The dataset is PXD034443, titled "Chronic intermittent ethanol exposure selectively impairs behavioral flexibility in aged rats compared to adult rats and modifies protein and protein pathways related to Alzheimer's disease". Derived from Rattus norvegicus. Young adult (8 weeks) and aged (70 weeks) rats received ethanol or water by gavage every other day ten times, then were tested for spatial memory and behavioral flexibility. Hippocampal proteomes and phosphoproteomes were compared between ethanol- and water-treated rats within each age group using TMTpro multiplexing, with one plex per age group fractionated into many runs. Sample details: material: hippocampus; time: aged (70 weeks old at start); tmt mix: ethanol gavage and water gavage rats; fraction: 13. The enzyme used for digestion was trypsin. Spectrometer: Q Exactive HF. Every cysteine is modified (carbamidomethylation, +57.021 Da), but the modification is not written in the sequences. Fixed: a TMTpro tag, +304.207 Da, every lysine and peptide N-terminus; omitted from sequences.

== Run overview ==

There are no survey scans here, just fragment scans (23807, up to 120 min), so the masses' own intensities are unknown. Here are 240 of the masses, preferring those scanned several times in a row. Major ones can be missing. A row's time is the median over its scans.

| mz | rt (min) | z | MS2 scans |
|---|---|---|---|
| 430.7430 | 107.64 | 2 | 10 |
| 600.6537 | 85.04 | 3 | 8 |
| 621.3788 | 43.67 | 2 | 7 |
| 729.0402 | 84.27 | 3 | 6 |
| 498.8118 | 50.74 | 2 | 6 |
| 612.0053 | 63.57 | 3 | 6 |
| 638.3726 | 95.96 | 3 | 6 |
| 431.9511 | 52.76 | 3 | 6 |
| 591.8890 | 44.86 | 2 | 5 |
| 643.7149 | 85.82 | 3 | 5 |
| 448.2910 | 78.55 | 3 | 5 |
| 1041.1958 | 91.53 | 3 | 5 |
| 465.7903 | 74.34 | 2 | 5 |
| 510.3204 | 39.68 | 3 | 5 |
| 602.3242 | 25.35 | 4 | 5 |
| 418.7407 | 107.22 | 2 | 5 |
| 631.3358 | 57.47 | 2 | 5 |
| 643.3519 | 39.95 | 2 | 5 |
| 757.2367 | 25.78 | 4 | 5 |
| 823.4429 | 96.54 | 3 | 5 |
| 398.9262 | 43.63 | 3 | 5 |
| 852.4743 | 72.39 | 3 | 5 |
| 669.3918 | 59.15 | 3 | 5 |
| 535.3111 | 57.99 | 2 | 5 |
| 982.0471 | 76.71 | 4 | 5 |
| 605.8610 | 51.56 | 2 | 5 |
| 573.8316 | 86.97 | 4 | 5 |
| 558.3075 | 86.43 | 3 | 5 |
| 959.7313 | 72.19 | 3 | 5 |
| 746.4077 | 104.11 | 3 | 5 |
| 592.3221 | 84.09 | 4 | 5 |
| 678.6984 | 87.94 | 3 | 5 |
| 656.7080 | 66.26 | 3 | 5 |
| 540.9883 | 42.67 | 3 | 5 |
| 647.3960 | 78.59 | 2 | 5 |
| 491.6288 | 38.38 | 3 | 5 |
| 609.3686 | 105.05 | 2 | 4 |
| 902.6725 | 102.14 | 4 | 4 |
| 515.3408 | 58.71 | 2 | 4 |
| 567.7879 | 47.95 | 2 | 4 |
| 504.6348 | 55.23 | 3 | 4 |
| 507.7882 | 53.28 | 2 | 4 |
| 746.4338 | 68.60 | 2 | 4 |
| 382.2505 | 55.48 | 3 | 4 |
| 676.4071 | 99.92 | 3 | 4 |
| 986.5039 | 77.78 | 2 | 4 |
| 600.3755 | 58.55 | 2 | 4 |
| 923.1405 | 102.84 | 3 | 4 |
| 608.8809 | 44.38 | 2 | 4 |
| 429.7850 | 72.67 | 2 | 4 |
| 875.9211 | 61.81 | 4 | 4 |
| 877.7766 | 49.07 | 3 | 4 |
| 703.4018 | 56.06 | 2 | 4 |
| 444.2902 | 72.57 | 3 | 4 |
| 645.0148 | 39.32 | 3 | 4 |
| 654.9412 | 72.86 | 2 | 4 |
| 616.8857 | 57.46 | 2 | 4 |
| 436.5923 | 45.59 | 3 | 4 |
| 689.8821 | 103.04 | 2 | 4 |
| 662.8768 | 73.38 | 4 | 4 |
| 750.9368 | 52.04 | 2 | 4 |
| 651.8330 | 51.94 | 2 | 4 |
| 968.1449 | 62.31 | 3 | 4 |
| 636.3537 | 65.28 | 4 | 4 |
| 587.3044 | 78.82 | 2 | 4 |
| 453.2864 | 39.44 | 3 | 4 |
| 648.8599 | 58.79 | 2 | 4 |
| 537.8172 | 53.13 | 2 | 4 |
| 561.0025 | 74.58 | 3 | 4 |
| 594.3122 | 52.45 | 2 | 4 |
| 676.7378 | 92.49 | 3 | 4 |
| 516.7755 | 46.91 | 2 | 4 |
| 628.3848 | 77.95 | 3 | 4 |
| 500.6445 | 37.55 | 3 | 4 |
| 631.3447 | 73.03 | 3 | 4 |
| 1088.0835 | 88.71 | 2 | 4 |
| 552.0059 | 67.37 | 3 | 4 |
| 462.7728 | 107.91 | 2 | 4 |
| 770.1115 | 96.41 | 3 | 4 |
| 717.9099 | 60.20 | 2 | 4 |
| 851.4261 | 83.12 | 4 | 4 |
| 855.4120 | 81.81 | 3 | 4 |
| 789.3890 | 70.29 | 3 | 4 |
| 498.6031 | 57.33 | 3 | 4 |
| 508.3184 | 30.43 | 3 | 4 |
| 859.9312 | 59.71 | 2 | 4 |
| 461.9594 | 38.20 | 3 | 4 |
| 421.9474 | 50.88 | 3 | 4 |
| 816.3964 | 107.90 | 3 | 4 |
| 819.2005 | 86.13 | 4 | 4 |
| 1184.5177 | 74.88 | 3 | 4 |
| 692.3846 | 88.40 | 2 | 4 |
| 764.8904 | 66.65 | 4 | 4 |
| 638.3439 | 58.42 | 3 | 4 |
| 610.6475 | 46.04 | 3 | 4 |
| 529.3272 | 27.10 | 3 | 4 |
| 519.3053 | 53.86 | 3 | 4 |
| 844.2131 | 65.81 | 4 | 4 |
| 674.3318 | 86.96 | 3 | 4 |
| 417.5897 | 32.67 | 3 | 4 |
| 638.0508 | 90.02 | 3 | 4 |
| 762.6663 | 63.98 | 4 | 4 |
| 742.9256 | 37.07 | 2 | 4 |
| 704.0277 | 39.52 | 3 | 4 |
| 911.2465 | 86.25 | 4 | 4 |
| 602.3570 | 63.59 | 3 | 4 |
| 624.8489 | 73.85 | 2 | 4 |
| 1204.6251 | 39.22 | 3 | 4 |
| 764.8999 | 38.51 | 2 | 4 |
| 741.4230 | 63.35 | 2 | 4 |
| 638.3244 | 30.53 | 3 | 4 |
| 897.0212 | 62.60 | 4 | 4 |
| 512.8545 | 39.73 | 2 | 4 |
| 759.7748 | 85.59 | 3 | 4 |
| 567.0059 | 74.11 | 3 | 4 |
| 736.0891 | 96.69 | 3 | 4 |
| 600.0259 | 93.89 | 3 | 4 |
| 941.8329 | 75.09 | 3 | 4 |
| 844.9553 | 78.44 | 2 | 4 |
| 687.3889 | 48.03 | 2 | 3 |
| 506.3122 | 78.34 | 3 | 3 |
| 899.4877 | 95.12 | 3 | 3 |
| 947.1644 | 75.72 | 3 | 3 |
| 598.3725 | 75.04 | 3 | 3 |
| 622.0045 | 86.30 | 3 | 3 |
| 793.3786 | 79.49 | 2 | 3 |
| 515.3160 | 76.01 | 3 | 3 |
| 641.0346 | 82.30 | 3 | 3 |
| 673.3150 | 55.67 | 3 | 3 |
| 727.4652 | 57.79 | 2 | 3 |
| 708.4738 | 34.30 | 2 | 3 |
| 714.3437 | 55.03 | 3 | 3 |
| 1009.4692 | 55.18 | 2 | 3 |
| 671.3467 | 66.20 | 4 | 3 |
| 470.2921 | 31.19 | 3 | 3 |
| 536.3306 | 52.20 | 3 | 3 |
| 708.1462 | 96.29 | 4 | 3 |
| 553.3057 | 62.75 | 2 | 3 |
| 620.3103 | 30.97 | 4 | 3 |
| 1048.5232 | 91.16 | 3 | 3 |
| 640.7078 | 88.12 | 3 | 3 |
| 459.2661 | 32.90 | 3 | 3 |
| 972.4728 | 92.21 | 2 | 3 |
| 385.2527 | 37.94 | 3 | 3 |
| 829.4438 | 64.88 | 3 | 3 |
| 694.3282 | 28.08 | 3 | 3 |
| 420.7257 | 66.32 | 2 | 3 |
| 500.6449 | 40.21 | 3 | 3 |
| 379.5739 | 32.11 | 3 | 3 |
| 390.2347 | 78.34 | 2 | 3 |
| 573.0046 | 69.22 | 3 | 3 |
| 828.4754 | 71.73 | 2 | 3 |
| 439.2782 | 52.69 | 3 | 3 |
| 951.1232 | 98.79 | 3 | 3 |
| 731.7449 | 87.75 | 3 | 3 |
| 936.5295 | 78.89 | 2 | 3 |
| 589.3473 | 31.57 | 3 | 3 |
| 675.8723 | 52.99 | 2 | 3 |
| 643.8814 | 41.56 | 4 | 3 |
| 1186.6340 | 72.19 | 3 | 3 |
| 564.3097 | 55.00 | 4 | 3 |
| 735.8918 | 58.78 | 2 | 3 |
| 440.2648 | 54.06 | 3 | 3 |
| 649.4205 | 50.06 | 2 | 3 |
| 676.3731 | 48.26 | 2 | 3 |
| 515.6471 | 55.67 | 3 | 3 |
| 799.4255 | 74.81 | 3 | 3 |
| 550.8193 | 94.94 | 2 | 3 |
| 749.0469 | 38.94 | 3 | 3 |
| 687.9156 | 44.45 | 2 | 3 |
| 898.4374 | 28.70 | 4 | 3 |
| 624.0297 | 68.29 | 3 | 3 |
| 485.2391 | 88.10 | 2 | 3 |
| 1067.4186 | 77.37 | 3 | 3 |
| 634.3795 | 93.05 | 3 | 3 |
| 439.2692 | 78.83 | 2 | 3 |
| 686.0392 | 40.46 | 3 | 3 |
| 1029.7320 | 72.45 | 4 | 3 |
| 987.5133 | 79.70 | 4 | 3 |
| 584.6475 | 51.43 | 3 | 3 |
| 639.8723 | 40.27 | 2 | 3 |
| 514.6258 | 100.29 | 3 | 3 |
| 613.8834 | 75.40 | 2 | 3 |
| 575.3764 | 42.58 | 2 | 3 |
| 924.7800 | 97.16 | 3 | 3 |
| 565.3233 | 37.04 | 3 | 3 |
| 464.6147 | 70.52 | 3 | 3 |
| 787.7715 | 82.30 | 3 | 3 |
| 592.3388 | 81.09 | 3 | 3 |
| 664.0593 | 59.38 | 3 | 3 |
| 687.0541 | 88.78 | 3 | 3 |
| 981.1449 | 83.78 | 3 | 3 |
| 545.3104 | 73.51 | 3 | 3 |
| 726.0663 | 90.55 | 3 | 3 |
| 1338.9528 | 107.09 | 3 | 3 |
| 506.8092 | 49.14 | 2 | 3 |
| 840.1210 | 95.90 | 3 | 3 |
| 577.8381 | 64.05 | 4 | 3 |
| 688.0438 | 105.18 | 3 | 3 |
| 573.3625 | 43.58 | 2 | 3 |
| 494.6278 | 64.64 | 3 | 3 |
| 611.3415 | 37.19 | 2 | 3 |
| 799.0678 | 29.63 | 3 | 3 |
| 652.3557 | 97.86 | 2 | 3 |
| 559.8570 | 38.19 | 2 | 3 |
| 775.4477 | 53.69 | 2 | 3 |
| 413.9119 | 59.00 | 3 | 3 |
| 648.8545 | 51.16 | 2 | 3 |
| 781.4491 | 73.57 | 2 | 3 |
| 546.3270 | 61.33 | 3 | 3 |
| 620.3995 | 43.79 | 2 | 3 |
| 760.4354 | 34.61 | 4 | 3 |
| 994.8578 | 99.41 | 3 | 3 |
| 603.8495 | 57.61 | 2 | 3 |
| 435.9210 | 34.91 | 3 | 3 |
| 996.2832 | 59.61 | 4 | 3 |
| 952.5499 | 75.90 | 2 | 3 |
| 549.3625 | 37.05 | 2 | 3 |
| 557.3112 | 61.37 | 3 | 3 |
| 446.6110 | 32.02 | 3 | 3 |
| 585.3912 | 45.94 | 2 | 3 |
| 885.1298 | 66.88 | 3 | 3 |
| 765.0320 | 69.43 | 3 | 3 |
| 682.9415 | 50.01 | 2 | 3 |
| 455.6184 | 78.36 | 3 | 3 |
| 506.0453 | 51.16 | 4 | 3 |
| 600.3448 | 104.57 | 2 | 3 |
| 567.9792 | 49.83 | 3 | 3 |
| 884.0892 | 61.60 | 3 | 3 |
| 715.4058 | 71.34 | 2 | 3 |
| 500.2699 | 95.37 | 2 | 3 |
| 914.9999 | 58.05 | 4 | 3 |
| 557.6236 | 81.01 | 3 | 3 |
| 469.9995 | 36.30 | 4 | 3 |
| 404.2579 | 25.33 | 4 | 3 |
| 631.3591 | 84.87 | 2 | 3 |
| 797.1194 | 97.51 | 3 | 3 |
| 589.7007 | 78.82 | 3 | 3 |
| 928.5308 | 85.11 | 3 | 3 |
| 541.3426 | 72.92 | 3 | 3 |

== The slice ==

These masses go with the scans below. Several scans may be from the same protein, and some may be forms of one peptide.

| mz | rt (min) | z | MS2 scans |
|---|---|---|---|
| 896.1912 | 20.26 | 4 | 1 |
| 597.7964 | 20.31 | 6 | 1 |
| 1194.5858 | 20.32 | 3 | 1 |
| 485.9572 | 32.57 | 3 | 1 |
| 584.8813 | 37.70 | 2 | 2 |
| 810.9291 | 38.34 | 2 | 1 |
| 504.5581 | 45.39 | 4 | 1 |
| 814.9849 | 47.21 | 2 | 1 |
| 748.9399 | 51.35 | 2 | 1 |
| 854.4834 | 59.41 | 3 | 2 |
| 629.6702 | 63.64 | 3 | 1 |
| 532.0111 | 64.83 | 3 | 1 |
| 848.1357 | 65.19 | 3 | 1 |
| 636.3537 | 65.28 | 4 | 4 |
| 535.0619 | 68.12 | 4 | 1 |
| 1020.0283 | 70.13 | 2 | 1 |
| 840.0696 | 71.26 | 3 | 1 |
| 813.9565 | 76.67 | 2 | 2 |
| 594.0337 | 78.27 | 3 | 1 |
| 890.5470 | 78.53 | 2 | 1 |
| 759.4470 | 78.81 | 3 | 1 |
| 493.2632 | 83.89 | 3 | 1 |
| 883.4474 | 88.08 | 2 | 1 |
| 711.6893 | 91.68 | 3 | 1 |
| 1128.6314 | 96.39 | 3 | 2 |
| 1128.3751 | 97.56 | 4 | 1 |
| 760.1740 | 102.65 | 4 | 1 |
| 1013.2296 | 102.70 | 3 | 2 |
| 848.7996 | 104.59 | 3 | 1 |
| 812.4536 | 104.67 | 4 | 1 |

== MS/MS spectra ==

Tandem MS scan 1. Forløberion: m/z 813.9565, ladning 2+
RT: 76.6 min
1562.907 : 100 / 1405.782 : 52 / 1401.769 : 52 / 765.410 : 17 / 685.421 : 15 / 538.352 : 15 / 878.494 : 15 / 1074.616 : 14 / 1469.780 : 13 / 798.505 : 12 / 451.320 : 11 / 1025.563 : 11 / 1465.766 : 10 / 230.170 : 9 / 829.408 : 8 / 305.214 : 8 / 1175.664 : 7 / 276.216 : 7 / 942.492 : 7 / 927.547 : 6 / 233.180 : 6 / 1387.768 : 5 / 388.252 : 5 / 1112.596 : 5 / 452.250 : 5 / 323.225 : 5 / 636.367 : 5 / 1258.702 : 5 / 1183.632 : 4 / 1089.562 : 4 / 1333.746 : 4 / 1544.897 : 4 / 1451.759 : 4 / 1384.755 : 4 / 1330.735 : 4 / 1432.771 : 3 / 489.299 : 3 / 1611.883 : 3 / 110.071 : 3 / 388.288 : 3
Matched peaks:
mz,ion
305.21,whole tag
451.32,y1
452.25,b1
489.30,b2-CH4SO
538.35,y2
636.37,b3-CH4SO
685.42,y3
765.41,b4-CH4SO
798.51,y4
829.41,b4
878.49,b5-CH4SO
927.55,y5
942.49,b5
1025.56,b6-CH4SO
1074.62,y6
1089.56,b6
1112.60,b7-CH4SO
1175.66,y7
Leading candidate: M[Oxidation]TFELFSK (confidence 0.99)

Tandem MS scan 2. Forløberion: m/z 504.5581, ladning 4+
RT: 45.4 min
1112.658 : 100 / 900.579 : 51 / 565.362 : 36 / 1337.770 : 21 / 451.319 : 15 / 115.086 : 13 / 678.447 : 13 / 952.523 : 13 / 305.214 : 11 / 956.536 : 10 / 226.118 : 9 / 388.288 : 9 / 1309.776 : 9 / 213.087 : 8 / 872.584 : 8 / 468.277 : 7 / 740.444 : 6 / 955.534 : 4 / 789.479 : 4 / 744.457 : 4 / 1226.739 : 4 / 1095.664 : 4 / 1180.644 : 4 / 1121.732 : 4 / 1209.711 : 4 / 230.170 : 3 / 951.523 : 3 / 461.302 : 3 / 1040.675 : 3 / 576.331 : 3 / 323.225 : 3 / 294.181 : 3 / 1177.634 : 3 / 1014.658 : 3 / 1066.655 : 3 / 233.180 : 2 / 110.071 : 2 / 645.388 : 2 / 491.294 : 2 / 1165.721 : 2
Matched peaks:
mz,ion
213.09,internal PD
226.12,internal PQ
305.21,whole tag
451.32,y1
468.28,b1
565.36,y2
645.39,internal KPD
678.45,y3
789.48,y4-NH3
872.58,a2
900.58,b2
1112.66,b4
1209.71,b5
1309.78,a6
1337.77,b6
Leading candidate: YKPDPQINK (confidence 0.99)

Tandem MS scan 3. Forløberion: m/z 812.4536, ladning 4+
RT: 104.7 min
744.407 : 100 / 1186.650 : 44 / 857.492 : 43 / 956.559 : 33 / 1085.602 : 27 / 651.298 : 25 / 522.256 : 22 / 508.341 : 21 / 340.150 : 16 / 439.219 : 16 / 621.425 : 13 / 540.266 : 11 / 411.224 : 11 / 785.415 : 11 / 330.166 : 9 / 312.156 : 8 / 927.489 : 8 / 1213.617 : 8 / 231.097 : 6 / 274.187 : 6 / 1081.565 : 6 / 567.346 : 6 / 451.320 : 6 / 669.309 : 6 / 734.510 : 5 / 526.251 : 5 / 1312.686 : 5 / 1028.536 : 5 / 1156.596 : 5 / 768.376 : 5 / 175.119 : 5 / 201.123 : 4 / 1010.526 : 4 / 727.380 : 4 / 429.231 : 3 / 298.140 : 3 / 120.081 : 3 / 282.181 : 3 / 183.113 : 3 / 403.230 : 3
Matched peaks:
mz,ion
120.08,imm F
298.14,internal PAE
411.22,internal PAEI
451.32,y1
508.34,y2
526.25,internal PAEID
567.35,b2
621.43,y3
734.51,y4
785.42,b3
927.49,b5
1010.53,b6-H2O
1028.54,b6
1081.57,b7-H2O
1156.60,b8
1213.62,b9
1312.69,b10
Leading candidate: YVW[Dioxidation]AATAGGVFQSITPAEIDVIIGK (confidence 0.40)

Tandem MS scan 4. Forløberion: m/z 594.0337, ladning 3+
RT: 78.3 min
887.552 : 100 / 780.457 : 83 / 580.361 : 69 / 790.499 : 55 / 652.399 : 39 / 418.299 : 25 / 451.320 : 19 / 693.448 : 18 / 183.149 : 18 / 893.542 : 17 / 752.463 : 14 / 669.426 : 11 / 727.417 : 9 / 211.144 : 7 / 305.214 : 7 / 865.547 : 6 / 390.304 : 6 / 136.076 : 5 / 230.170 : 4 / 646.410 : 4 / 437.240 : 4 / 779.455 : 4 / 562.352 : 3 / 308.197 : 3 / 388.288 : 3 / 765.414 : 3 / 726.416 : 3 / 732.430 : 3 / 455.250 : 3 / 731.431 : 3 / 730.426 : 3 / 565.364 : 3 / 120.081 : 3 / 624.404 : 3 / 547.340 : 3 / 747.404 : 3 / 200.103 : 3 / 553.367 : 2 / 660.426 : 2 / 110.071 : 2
Matched peaks:
mz,ion
136.08,imm Y
183.15,internal IP-CO
200.10,internal AQ
211.14,internal IP
305.21,whole tag
308.20,internal IPP
390.30,a1
418.30,b1
437.24,internal PPIE
451.32,y1
553.37,a2
562.35,y2-H2O
580.36,y2
624.40,a3
652.40,b3
693.45,y3
752.46,a4
780.46,b4
790.50,y4
865.55,a5
887.55,y5
893.54,b5
Leading candidate: LYAQIPPIEK (confidence 0.99)

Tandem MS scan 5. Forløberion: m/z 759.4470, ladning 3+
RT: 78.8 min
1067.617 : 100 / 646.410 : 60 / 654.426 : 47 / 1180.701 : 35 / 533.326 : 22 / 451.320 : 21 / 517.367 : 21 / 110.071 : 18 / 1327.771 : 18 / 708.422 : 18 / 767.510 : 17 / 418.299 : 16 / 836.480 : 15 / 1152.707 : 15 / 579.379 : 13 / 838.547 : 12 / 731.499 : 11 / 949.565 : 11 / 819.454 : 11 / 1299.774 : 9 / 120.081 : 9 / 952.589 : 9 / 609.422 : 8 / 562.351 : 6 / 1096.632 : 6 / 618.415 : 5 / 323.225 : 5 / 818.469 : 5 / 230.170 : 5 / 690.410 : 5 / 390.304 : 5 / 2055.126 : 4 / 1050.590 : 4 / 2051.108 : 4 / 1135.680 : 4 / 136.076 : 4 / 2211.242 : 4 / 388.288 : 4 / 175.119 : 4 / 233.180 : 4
Matched peaks:
mz,ion
110.07,imm H
120.08,imm F
390.30,a1
418.30,b1
451.32,y1
517.37,b2
562.35,y2-NH3
579.38,y2
654.43,b3
690.41,y3-H2O
708.42,y3
767.51,b4
818.47,y4-H2O
819.45,y4-NH3
836.48,y4
838.55,b5
949.57,y5
952.59,b6
1050.59,b7-NH3
1067.62,b7
1096.63,y6
1152.71,a8
1180.70,b8
1299.77,a9
1327.77,b9
Leading candidate: IVHIANDLFLQEQK (confidence 0.99)

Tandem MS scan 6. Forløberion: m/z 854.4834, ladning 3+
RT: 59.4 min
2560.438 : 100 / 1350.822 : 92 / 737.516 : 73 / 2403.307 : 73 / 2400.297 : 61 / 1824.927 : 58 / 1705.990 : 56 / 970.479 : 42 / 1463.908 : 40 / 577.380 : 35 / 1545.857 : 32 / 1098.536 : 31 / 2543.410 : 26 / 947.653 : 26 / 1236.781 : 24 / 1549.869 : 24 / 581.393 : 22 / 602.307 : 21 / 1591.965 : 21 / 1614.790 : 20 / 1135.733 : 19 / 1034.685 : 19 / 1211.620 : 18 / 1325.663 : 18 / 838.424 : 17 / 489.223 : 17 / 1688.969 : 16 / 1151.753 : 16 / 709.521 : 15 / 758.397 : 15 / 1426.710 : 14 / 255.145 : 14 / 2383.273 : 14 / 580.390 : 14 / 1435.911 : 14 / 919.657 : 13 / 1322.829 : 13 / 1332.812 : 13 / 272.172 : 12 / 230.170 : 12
Matched peaks:
mz,ion
255.15,y2-NH3
272.17,y2
489.22,y4
602.31,y5
709.52,a1
737.52,b1
758.40,y7
838.42,y8-NH3
919.66,a3
947.65,b3
970.48,y9
1034.69,b4
1098.54,y10
1135.73,b5
1211.62,y11
1236.78,b6
1322.83,a7
1325.66,y12
1332.81,b7-H2O
1350.82,b7
1426.71,y13
1435.91,a8
1463.91,b8
1591.97,b9
1614.79,y15
1688.97,b10-H2O
1824.93,y17
Leading candidate: KPISTTNLQDPGVLGCPR (confidence 0.98)

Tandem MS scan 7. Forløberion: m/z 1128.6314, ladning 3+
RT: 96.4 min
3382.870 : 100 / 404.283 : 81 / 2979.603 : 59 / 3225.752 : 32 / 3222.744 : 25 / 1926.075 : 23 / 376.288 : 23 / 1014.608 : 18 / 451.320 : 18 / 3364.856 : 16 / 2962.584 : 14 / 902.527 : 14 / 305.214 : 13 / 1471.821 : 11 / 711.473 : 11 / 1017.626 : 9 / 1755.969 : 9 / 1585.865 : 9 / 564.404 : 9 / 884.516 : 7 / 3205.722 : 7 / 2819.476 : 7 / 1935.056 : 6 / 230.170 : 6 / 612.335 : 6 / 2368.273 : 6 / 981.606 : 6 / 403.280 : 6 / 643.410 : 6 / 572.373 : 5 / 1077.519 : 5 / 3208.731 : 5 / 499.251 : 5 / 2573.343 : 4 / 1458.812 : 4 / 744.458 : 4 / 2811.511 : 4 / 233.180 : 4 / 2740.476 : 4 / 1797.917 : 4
Matched peaks: no assignments
Leading candidate: unidentified

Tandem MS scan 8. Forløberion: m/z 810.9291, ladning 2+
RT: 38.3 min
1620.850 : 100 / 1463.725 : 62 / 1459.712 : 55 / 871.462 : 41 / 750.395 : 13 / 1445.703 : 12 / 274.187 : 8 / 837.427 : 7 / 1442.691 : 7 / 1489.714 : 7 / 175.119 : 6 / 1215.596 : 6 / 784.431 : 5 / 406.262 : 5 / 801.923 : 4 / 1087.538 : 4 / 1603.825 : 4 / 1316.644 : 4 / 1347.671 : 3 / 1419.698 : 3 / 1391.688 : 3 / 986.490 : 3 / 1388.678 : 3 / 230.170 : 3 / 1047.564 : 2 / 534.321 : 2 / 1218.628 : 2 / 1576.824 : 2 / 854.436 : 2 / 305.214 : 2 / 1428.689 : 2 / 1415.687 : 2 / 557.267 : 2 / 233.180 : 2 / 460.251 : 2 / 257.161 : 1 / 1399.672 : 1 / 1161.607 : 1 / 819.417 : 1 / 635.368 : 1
Matched peaks:
mz,ion
175.12,y1
257.16,y2-NH3
274.19,y2
305.21,whole tag
406.26,b1
460.25,y4
534.32,b2
557.27,y5-NH3
635.37,b3
750.40,b4
784.43,y7
801.92,prec-H2O++
819.42,b5-H2O
837.43,b5
854.44,y8-NH3
871.46,y8
986.49,y9
1047.56,b7
1087.54,y10
1161.61,b8
1215.60,y11
1218.63,b9
1347.67,b10
1620.85,prec
Leading candidate: TQTDSPLNGEVR (confidence 0.99)

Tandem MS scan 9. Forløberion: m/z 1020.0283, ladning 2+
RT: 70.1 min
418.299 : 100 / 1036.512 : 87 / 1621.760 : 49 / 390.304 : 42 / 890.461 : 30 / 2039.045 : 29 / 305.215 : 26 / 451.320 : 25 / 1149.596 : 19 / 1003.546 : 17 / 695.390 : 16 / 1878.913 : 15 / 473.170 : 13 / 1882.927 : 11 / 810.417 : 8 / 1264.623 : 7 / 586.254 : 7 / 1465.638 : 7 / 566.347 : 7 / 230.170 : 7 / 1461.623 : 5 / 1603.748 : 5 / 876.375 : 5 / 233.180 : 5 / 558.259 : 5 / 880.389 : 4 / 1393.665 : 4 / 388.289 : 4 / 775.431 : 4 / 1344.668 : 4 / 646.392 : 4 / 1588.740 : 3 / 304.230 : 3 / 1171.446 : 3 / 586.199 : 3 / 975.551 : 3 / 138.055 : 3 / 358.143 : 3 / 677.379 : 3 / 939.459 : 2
Matched peaks:
mz,ion
305.22,whole tag
358.14,internal PME
390.30,a1
418.30,b1
451.32,y1
473.17,internal PMED
566.35,y2
586.20,internal PEDED
586.25,internal PMEDI
646.39,b3
677.38,y3-H2O
695.39,y3
775.43,b4
810.42,y4
890.46,b5
939.46,y5
975.55,a6
1003.55,b6
1036.51,y6
1149.60,y7
1264.62,y8
1344.67,b9
1393.67,y9
1588.74,b11
1603.75,y11-H2O
1621.76,y11
2039.05,prec
Leading candidate: IPMEDIPEDEDK (confidence 0.99)

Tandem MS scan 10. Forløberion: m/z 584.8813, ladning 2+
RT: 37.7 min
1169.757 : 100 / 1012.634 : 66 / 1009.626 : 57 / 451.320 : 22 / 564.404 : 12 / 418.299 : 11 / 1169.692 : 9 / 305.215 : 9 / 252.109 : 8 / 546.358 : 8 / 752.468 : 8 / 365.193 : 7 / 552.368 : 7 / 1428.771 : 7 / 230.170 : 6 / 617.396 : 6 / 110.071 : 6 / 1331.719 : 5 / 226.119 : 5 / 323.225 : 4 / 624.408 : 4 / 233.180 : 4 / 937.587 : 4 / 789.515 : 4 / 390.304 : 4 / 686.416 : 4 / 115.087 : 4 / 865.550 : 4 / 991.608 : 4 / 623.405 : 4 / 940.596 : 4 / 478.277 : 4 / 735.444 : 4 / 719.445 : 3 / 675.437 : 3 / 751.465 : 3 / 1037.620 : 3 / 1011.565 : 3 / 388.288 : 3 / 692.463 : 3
Matched peaks: no assignments
Leading candidate: unassigned

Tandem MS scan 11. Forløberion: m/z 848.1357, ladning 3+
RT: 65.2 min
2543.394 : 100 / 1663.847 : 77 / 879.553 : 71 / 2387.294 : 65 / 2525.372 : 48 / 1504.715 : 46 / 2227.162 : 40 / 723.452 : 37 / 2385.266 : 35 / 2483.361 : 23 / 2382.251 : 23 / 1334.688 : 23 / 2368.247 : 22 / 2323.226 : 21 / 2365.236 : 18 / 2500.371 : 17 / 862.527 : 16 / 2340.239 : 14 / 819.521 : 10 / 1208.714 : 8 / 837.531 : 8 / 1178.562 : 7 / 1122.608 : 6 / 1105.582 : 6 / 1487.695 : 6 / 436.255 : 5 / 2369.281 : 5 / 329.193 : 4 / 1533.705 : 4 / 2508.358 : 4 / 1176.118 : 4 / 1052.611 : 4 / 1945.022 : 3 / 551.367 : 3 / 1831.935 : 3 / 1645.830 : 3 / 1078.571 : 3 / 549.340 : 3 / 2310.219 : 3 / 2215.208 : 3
Matched peaks:
mz,ion
329.19,y3
436.26,b1
549.34,b2
551.37,internal PALLR
862.53,y8-NH3
879.55,y8
1105.58,b7-NH3
1122.61,b7
1208.71,y11
1334.69,b9
1645.83,b12-H2O
1663.85,b12
1831.94,b14
1945.02,b15
Leading candidate: MIMATNRPDTLDPALLRPGR (confidence 0.90)

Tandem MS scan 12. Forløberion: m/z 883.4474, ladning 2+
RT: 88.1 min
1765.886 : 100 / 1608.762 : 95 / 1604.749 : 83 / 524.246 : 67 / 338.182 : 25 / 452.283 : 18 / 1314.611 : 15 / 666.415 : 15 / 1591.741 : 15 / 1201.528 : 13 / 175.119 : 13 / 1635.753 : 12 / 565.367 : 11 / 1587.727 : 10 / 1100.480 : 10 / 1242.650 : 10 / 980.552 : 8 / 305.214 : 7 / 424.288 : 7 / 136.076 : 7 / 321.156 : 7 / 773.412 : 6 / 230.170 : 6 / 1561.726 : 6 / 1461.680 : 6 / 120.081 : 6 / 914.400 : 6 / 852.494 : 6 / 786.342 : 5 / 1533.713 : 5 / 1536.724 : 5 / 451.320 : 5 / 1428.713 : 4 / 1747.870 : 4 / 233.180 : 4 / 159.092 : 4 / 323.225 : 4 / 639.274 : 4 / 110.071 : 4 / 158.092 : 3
Matched peaks:
mz,ion
120.08,imm F
136.08,imm Y
158.09,y1-NH3
159.09,imm W
175.12,y1
305.21,whole tag
321.16,y2-NH3
338.18,y2
424.29,a1
452.28,b1
524.25,y4
565.37,b2
639.27,y5
666.42,b3
786.34,y6
852.49,b4
914.40,y7
980.55,b5
1100.48,y8
1201.53,y9
1242.65,b7
1314.61,y10
1428.71,b9
1765.89,prec
Leading candidate: FLTWQFDGEYR (confidence 0.99)

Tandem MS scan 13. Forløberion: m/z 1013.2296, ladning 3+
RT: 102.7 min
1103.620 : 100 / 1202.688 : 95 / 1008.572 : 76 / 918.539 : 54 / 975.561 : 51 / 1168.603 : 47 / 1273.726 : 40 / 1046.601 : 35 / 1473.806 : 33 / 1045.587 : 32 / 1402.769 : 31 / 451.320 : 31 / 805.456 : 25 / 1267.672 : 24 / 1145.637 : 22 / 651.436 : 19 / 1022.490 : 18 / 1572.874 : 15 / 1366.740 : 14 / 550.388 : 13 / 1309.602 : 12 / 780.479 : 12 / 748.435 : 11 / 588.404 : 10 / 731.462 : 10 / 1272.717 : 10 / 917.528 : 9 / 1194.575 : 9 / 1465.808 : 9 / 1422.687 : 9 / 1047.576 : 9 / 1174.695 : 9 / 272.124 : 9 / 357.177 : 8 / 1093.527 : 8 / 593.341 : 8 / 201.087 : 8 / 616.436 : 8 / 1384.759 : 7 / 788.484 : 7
Matched peaks:
mz,ion
201.09,internal AE
272.12,internal AEA
357.18,internal GVAE
451.32,y1
550.39,y2
588.40,b3
651.44,y3
748.44,b4
780.48,y4
805.46,b5
918.54,b6
975.56,b7
1008.57,y6
1046.60,b8
1103.62,b9
1145.64,y20++
1168.60,y7
1174.70,a10
1202.69,b10
1267.67,y8
1273.73,b11
1366.74,y9
1384.76,b12-H2O
1402.77,b12
1465.81,y10
1473.81,b13
1572.87,b14
Leading candidate: GLLCGLGAGVAEAVVVVCPMETVK (confidence 0.99)
Likely also present: VVLDGEEVQIDILDTAGQEDYAAIR, charge 3, m/z 1012.86; its peaks: y5 593.34, b3 616.44, b4 731.46, b5 788.48, b6 917.53, y9 1022.49, y10 1093.53, y11 1194.58, y12 1309.60, y13 1422.69

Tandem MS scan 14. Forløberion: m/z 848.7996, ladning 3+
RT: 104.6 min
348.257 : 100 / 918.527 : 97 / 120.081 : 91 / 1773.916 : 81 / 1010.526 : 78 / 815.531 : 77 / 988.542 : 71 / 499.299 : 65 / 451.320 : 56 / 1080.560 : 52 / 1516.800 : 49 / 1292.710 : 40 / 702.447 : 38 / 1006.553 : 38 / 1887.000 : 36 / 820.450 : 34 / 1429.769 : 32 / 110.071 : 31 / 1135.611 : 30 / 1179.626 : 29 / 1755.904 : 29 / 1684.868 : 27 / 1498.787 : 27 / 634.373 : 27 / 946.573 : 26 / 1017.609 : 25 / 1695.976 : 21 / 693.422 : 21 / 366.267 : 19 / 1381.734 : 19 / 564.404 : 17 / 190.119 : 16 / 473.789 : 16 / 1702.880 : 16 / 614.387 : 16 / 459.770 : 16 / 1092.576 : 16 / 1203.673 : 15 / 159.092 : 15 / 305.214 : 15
Matched peaks:
mz,ion
120.08,imm F
305.21,whole tag
499.30,y4
702.45,b4
815.53,b5
946.57,b6
1010.53,y9
1017.61,b7
1203.67,b9
Leading candidate: ILGNLMAEGFLAPGEIDPLNR (confidence 0.90)
Likely also present: TIDWVSFVEIMPQNQK, charge 3, m/z 848.47; its peaks: y1 451.32, b3 634.37, y3 693.42, b4 820.45, y5 918.53, b6 1006.55, b9 1381.73

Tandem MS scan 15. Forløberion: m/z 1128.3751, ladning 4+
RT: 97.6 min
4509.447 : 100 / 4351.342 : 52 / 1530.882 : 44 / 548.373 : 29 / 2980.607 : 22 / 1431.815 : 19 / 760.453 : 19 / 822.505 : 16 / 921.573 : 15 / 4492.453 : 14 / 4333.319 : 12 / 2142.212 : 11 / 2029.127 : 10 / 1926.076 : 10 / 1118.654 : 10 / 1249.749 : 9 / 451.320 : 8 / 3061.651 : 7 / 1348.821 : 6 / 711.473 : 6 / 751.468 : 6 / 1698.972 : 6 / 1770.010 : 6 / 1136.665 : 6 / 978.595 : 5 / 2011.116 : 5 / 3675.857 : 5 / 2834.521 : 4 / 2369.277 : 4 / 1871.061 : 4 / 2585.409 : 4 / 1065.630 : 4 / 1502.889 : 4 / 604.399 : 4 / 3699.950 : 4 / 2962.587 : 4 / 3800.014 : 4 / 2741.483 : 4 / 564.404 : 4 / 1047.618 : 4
Matched peaks: no assignments
Leading candidate: unidentified

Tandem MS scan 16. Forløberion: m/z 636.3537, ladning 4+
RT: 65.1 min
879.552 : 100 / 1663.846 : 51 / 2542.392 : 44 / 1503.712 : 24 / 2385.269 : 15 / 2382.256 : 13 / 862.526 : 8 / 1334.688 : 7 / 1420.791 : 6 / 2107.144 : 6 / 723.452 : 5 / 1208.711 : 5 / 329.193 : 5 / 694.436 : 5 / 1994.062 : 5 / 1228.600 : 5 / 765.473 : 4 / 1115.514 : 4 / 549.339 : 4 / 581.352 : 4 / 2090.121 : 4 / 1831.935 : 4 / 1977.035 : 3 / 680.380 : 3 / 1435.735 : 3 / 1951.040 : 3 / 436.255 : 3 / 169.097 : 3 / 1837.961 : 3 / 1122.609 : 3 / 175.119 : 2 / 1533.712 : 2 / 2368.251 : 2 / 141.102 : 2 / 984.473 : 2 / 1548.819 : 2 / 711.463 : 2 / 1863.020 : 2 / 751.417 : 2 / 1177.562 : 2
Same neutral mass as scan 11, in a different charge state and at about the same time. Recurring here: scan 11's b2, b7, b9, b12, b14, y3, y8 and y11.
Matched peaks:
mz,ion
141.10,internal PA-CO
169.10,internal PA
175.12,y1
329.19,y3
436.26,b1
549.34,b2
581.35,y5-NH3
680.38,b3
694.44,y6-NH3
711.46,y6
751.42,b4
765.47,y7-NH3
862.53,y8-NH3
879.55,y8
1122.61,b7
1208.71,y11
1334.69,b9
1420.79,y13
1435.74,b10
1548.82,b11
1663.85,b12
1831.94,b14
1863.02,y17
1977.04,y18-NH3
1994.06,y18
2090.12,y19-NH3
2107.14,y19
2542.39,prec
Leading candidate: MIMATNRPDTLDPALLRPGR (confidence 0.99)

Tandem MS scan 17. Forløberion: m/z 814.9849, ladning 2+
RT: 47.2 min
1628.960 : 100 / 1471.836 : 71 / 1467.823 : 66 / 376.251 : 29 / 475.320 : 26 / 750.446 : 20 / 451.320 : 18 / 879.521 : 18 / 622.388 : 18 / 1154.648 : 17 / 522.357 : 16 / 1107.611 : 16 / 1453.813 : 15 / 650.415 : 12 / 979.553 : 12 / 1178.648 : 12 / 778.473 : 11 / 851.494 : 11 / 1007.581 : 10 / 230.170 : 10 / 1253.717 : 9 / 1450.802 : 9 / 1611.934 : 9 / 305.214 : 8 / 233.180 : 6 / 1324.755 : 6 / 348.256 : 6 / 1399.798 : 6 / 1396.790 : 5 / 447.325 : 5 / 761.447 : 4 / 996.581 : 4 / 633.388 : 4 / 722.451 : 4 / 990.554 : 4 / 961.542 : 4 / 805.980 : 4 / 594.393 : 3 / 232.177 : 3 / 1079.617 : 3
Matched peaks:
mz,ion
305.21,whole tag
348.26,a1
376.25,b1
447.33,a2
451.32,y1
475.32,b2
522.36,y2
594.39,a3
622.39,b3
633.39,y3-NH3
650.42,y3
722.45,a4
750.45,b4
761.45,y4-NH3
778.47,y4
805.98,prec-H2O++
851.49,b5
879.52,y5
961.54,b6-H2O
979.55,b6
990.55,y6-NH3
1007.58,y6
1079.62,a7
1107.61,b7
1154.65,y7
1178.65,b8
1253.72,y8
1628.96,prec
Leading candidate: AVFQTQQAK (confidence 0.99)

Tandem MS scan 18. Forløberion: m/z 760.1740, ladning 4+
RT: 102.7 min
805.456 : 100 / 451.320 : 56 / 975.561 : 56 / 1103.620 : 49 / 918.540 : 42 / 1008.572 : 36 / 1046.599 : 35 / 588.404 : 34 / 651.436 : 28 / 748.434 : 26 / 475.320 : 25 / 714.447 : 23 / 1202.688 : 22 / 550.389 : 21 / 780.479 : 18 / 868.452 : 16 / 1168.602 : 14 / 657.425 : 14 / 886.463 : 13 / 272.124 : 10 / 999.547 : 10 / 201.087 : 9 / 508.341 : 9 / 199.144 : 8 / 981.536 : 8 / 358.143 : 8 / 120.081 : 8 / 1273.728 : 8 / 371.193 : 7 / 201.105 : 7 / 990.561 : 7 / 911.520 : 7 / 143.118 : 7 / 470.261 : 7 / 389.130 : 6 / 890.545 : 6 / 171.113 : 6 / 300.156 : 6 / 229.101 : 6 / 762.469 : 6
Same neutral mass as scan 13, at another charge and at about the same time. Recurring here: that scan's b10, b11, y1, y2, y3, y4, y6 and y7.
Matched peaks:
mz,ion
143.12,internal GL-CO
171.11,internal GL
199.14,internal VV
201.09,internal AE
201.11,internal PM-CO
229.10,internal PM
272.12,internal AEA
300.16,internal VAE
358.14,internal PME
371.19,internal VAEA
389.13,internal CPM
451.32,y1
475.32,b2
550.39,y2
588.40,b3
651.44,y3
748.43,b4
762.47,y4-H2O
780.48,y4
805.46,b5
890.55,a6
911.52,y5
918.54,b6
975.56,b7
990.56,y6-H2O
1008.57,y6
1046.60,b8
1103.62,b9
1168.60,y7
1202.69,b10
1273.73,b11
Leading candidate: GLLCGLGAGVAEAVVVVCPMETVK (confidence 0.99)

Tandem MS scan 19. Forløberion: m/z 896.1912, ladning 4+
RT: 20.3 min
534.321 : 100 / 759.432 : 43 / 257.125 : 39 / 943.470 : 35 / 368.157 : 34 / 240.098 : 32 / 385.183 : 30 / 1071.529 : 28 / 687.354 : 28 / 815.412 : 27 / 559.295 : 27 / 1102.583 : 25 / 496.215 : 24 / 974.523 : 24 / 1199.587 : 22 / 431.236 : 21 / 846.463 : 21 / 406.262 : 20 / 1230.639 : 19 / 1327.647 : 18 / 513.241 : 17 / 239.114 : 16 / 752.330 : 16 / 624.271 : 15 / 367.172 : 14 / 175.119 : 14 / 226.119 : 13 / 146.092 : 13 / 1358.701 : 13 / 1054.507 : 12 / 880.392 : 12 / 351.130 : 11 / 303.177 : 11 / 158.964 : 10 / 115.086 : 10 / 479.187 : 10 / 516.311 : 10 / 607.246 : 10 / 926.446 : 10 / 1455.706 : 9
Matched peaks:
mz,ion
175.12,y1
226.12,internal QP
257.13,internal QQ
303.18,y2
385.18,internal QQQ
406.26,b1
431.24,y3
513.24,internal QQQQ
516.31,b2-H2O
534.32,b2
559.30,y4
687.35,y5
759.43,b4
815.41,y6
846.46,b5
926.45,y7-NH3
943.47,y7
974.52,b6
1054.51,y8-NH3
1071.53,y8
1102.58,b7
1199.59,y9
1230.64,b8
1327.65,y10
1358.70,b9
1455.71,y11
Leading candidate: TQPQSQQQQQQQQQQQQQQQQQQQQR (confidence 0.99)

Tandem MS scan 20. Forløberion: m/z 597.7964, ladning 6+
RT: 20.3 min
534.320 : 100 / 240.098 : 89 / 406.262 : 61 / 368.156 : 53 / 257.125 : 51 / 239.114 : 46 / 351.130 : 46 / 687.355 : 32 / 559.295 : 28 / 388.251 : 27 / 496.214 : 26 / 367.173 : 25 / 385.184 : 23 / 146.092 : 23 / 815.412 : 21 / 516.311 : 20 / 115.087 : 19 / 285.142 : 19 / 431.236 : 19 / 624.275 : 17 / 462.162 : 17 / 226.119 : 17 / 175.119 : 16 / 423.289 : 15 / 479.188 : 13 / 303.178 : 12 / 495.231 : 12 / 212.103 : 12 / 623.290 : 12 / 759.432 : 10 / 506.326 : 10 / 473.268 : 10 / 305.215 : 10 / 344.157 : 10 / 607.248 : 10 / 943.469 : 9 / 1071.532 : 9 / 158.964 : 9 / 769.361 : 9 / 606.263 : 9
The same neutral mass as scan 19, in a different charge state and at about the same time. Shared peaks include scan 19's y1, y2, y3, y4, y5, y6, y7 and y8.
Matched peaks:
mz,ion
175.12,y1
303.18,y2
305.22,whole tag
344.16,internal QSQ
385.18,internal QQQ
406.26,b1
431.24,y3
506.33,a2
516.31,b2-H2O
534.32,b2
559.30,y4
687.36,y5
759.43,b4
815.41,y6
943.47,y7
1071.53,y8
Leading candidate: TQPQSQQQQQQQQQQQQQQQQQQQQR (confidence 0.90)

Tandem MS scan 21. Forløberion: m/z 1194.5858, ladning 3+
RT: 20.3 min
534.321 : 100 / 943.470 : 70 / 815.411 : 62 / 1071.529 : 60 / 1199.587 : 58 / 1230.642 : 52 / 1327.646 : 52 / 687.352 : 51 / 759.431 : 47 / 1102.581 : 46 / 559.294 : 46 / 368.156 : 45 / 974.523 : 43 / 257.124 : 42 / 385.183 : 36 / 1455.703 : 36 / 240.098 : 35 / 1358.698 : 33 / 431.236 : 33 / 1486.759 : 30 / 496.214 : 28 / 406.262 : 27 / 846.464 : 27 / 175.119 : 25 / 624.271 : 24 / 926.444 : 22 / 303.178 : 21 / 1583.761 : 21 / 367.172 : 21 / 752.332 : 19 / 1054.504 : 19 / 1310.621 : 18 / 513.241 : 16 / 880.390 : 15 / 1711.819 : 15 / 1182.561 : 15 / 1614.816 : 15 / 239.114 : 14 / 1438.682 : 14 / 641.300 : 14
The same neutral mass as scan 19, at another charge and at about the same time. The peaks in common include scan 19's y4, y5, y6, y7, y8, y9, y10 and y11.
Matched peaks:
mz,ion
175.12,y1
257.12,internal QQ
303.18,y2
385.18,internal QQQ
406.26,b1
431.24,y3
513.24,internal QQQQ
534.32,b2
559.29,y4
687.35,y5
759.43,b4
815.41,y6
846.46,b5
926.44,y7-NH3
943.47,y7
974.52,b6
1054.50,y8-NH3
1071.53,y8
1102.58,b7
1182.56,y9-NH3
1199.59,y9
1230.64,b8
1310.62,y10-NH3
1327.65,y10
1358.70,b9
1438.68,y11-NH3
1455.70,y11
1486.76,b10
1583.76,y12
1614.82,b11
1711.82,y13
Leading candidate: TQPQSQQQQQQQQQQQQQQQQQQQQR (confidence 0.99)

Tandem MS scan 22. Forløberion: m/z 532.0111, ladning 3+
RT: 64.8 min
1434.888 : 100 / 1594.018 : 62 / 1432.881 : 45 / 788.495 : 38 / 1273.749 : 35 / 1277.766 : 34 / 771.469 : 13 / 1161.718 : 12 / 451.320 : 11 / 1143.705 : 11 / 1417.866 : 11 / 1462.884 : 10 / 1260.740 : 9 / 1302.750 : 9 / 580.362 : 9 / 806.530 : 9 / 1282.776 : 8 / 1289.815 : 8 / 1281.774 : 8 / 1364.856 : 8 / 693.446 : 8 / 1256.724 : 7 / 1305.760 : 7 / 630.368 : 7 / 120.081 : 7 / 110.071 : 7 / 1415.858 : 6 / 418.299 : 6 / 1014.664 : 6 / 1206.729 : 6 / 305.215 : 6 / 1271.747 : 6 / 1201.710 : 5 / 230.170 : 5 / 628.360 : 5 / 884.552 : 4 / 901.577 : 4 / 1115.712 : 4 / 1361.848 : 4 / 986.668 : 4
Matched peaks:
mz,ion
305.22,whole tag
418.30,b1
451.32,y1
580.36,y2
693.45,y3
771.47,b4-NH3
788.50,b4
806.53,y4
884.55,b5-NH3
901.58,b5
986.67,a6
1014.66,b6
1115.71,a7
1143.71,b7
1594.02,prec
Leading candidate: IRVDILEK (confidence 0.99)

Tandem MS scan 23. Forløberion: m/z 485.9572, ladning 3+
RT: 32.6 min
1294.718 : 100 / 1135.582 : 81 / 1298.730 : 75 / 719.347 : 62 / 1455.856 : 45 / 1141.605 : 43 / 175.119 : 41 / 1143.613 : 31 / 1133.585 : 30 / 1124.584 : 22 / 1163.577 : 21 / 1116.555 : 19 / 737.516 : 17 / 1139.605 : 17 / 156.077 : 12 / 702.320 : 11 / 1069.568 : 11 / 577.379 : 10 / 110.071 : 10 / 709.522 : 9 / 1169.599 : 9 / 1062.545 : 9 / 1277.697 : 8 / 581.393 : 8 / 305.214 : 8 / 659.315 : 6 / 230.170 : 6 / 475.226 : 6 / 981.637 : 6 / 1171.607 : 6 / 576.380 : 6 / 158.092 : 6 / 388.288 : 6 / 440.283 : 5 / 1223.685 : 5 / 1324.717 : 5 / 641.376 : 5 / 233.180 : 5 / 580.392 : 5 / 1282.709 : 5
Matched peaks:
mz,ion
158.09,y1-NH3
175.12,y1
305.21,whole tag
475.23,y5
641.38,b7++
702.32,y7-NH3
709.52,a1
719.35,y7
737.52,b1
981.64,b3
1455.86,prec
Leading candidate: KPFAGGDR (confidence 0.90)

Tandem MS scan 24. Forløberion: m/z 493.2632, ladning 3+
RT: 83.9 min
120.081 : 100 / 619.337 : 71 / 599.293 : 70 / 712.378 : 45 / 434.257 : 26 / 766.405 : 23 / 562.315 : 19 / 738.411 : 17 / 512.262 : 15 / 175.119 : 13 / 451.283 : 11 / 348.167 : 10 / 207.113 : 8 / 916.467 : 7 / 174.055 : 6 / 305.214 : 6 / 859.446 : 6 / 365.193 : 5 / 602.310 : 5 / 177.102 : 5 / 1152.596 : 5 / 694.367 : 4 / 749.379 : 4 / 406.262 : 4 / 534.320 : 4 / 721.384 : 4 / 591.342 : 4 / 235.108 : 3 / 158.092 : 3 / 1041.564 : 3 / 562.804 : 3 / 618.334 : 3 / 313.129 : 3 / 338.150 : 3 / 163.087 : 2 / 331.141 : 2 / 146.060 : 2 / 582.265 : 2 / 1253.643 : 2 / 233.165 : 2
Matched peaks: no assignments
Leading candidate: unassigned

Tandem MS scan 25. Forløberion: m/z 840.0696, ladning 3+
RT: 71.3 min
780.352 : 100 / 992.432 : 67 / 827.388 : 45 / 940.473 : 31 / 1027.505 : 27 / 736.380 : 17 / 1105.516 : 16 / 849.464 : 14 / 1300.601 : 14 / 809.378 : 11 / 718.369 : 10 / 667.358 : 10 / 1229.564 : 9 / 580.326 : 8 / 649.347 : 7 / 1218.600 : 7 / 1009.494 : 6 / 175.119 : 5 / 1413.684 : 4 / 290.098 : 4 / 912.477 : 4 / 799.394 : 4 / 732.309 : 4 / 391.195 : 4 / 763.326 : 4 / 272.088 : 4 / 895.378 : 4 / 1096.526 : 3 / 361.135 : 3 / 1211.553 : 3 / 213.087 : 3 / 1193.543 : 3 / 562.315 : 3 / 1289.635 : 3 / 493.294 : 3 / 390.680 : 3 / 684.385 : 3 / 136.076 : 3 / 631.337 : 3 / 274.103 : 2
Matched peaks:
mz,ion
136.08,imm Y
175.12,y1
213.09,internal PD
272.09,internal SSD-H2O
274.10,internal SDA
290.10,internal SSD
361.14,internal SSDA
390.68,y6++
391.20,y3
493.29,b2
562.32,b3-H2O
580.33,b3
649.35,b4-H2O
667.36,b4
763.33,y6-NH3
780.35,y6
799.39,a5
809.38,b5-H2O
827.39,b5
895.38,y7
912.48,a6
940.47,b6
992.43,y8
1009.49,b7-H2O
1027.51,b7
1096.53,b8-H2O
1105.52,y9
1211.55,b9-H2O
1218.60,y10
1229.56,b9
1289.64,y11
1300.60,b10
1413.68,b11
Leading candidate: STSSCISSDALLPDPYESER (confidence 0.99)

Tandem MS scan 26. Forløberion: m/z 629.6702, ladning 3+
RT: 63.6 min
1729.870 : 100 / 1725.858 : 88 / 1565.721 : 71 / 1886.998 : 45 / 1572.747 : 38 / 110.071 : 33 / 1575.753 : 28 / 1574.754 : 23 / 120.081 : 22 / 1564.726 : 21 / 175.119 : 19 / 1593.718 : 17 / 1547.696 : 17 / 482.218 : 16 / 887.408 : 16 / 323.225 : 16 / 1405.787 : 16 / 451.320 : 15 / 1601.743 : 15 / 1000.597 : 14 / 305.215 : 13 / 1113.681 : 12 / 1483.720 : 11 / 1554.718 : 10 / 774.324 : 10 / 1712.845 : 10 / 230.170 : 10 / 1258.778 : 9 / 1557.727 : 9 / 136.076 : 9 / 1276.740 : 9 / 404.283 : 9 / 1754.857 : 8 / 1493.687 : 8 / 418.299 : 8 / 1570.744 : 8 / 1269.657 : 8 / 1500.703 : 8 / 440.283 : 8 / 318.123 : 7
Matched peaks: no assignments
Leading candidate: unknown

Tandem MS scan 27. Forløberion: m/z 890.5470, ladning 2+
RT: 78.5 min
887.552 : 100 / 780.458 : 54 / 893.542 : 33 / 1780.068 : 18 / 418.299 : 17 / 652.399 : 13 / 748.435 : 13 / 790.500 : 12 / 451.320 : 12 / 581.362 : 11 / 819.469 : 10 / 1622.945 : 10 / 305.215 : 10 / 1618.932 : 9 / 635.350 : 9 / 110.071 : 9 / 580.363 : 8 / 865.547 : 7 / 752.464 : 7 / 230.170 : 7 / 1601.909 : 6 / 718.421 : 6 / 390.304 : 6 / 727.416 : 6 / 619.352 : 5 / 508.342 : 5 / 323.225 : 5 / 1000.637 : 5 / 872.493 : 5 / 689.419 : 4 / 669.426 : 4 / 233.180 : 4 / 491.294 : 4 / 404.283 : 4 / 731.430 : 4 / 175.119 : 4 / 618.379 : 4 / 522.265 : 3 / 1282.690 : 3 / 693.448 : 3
The same neutral mass as scan 4, at another charge and at about the same time. The peaks in common include scan 4's b3, b4, b5, y1, y2, y3, y4 and y5.
Matched peaks:
mz,ion
305.22,whole tag
390.30,a1
418.30,b1
451.32,y1
580.36,y2
581.36,b2
652.40,b3
693.45,y3
752.46,a4
780.46,b4
790.50,y4
865.55,a5
887.55,y5
893.54,b5
1000.64,y6
Leading candidate: LYAQIPPIEK (confidence 0.99)

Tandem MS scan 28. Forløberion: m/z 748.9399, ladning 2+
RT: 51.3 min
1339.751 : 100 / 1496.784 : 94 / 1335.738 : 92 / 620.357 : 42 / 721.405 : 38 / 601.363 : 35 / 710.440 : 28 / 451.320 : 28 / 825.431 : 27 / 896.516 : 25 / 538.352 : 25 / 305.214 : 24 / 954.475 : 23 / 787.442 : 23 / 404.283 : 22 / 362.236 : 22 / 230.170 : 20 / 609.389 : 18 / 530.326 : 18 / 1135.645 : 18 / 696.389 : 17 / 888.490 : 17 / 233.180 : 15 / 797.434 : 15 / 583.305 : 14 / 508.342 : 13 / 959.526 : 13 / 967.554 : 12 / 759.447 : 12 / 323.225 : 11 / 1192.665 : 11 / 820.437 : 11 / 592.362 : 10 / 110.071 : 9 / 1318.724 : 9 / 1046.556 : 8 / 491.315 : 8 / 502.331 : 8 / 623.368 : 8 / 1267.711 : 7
Matched peaks:
mz,ion
305.21,whole tag
362.24,b1
451.32,y1
502.33,a3
530.33,b3
538.35,y2
592.36,y3-NH3
601.36,b4
609.39,y3
710.44,y4
759.45,a5
787.44,b5
888.49,b6
896.52,y5
959.53,b7
967.55,y6
1046.56,b8
1135.65,y8
Leading candidate: GPAAWTASK (confidence 0.99)

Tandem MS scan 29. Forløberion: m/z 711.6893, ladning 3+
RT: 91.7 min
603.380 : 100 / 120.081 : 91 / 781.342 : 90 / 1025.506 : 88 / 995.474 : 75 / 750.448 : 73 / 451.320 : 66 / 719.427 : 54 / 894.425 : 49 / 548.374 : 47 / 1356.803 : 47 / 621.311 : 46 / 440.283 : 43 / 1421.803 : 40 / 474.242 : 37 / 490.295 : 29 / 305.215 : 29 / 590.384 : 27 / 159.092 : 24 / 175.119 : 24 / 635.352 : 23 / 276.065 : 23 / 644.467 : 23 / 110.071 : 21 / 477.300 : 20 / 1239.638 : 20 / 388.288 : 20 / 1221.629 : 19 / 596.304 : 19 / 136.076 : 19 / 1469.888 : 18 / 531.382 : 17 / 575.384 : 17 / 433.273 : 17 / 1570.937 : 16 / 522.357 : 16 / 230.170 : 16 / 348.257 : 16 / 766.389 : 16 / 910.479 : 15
Matched peaks:
mz,ion
120.08,imm F
175.12,y1
276.07,internal CD
305.22,whole tag
433.27,b1
474.24,y6
490.30,b2
575.38,a3
603.38,b3
621.31,y7
750.45,b4
781.34,y8
894.43,y9
910.48,b5
995.47,y10
1025.51,b6
1221.63,b8-H2O
1239.64,b8
Leading candidate: QGLFCDITLCFGGAGGR (confidence 0.99)

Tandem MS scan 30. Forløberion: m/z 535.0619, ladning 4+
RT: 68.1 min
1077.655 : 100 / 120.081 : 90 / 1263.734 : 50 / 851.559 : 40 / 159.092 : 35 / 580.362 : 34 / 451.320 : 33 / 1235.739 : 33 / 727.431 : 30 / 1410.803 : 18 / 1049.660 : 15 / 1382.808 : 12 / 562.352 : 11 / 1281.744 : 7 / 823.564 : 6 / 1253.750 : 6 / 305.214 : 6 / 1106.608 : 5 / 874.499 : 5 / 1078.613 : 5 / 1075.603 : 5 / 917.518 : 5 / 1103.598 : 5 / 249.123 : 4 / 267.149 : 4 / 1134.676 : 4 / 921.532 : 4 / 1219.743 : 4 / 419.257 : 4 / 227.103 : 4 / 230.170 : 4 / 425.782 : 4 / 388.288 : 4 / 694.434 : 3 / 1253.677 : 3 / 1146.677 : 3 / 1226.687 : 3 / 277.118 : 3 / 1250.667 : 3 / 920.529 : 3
Matched peaks:
mz,ion
120.08,imm F
159.09,imm W
227.10,internal PE
249.12,internal FE-CO
277.12,internal FE
305.21,whole tag
419.26,b1
451.32,y1
562.35,y2-H2O
580.36,y2
727.43,y3
823.56,a2
851.56,b2
874.50,y4
1049.66,a4
1077.66,b4
1235.74,a5
1263.73,b5
1382.81,a6
1410.80,b6
Leading candidate: NKPEWFFEK (confidence 0.99)

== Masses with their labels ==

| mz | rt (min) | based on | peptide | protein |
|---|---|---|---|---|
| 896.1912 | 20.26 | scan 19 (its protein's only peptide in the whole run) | TQPQSQQQQQQQQQQQQQQQQQQQQR | Cpeb3 (rests on one peptide) |
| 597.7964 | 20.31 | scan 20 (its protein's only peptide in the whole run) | TQPQSQQQQQQQQQQQQQQQQQQQQR | Cpeb3 (rests on one peptide) |
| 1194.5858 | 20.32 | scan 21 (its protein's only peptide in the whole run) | TQPQSQQQQQQQQQQQQQQQQQQQQR | Cpeb3 (rests on one peptide) |
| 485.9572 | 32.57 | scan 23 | KPFAGGDR | Caskin1 |
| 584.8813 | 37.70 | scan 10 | not assigned | - |
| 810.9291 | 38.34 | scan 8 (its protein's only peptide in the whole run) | TQTDSPLNGEVR | Vcam1 (rests on one peptide) |
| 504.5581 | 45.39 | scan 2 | YKPDPQINK | Sacm1l |
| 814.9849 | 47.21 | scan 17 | AVFQTQQAK | Tomm40l |
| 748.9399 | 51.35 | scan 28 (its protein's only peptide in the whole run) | GPAAWTASK | Pdcd2l (rests on one peptide) |
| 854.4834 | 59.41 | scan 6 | KPISTTNLQDPGVLGCPR | Nup205 |
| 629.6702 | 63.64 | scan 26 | not assigned | - |
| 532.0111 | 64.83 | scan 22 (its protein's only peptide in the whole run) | IRVDILEK | Gstm6 (rests on one peptide) |
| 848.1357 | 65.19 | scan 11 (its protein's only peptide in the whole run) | MIMATNRPDTLDPALLRPGR | Psmc6 (rests on one peptide) |
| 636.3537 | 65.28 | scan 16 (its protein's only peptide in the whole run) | MIMATNRPDTLDPALLRPGR | Psmc6 (rests on one peptide) |
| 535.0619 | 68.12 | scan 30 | NKPEWFFEK | Gsto1 |
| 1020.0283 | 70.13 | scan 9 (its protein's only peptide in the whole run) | IPMEDIPEDEDK | Agpat4 (rests on one peptide) |
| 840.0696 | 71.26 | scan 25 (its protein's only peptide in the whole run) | STSSCISSDALLPDPYESER | Setd7 (rests on one peptide) |
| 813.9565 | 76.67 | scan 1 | M[Oxidation]TFELFSK | Gsto1 |
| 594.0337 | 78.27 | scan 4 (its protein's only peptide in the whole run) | LYAQIPPIEK | Dnal1 (rests on one peptide) |
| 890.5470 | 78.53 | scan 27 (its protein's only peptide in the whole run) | LYAQIPPIEK | Dnal1 (rests on one peptide) |
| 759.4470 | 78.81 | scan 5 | IVHIANDLFLQEQK | Phka1 |
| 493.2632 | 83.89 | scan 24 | not assigned | - |
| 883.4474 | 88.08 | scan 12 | FLTWQFDGEYR | Tomm40l |
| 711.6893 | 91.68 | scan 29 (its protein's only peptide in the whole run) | QGLFCDITLCFGGAGGR | Klhl11 (rests on one peptide) |
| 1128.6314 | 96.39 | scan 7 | not assigned | - |
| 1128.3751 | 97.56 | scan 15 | not assigned | - |
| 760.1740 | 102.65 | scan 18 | GLLCGLGAGVAEAVVVVCPMETVK | Slc25a1 |
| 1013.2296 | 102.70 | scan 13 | GLLCGLGAGVAEAVVVVCPMETVK | Slc25a1 |
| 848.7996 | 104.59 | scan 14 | ILGNLMAEGFLAPGEIDPLNR | Phka1 |
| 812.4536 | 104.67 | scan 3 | YVW[Dioxidation]AATAGGVFQSITPAEIDVIIGK (only a guess) | Pfn2, if the peptide is right |

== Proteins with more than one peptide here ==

- Scans 1 and 30: 2 peptides of Glutathione S-transferase omega-1 (Gsto1, Q9Z339). These scans cover residues 58-66 and 115-122 of its 241 residues.
- Scans 5 and 14: 2 peptides of Phosphorylase b kinase regulatory subunit (Phka1, A0A096MJF7). These scans cover residues 408-428 and 1172-1185 of its 1241 residues.
- Scans 12 and 17: 2 peptides of Mitochondrial import receptor subunit TOM40B (Tomm40l, A4F267). These scans cover residues 123-142 of its 308 residues.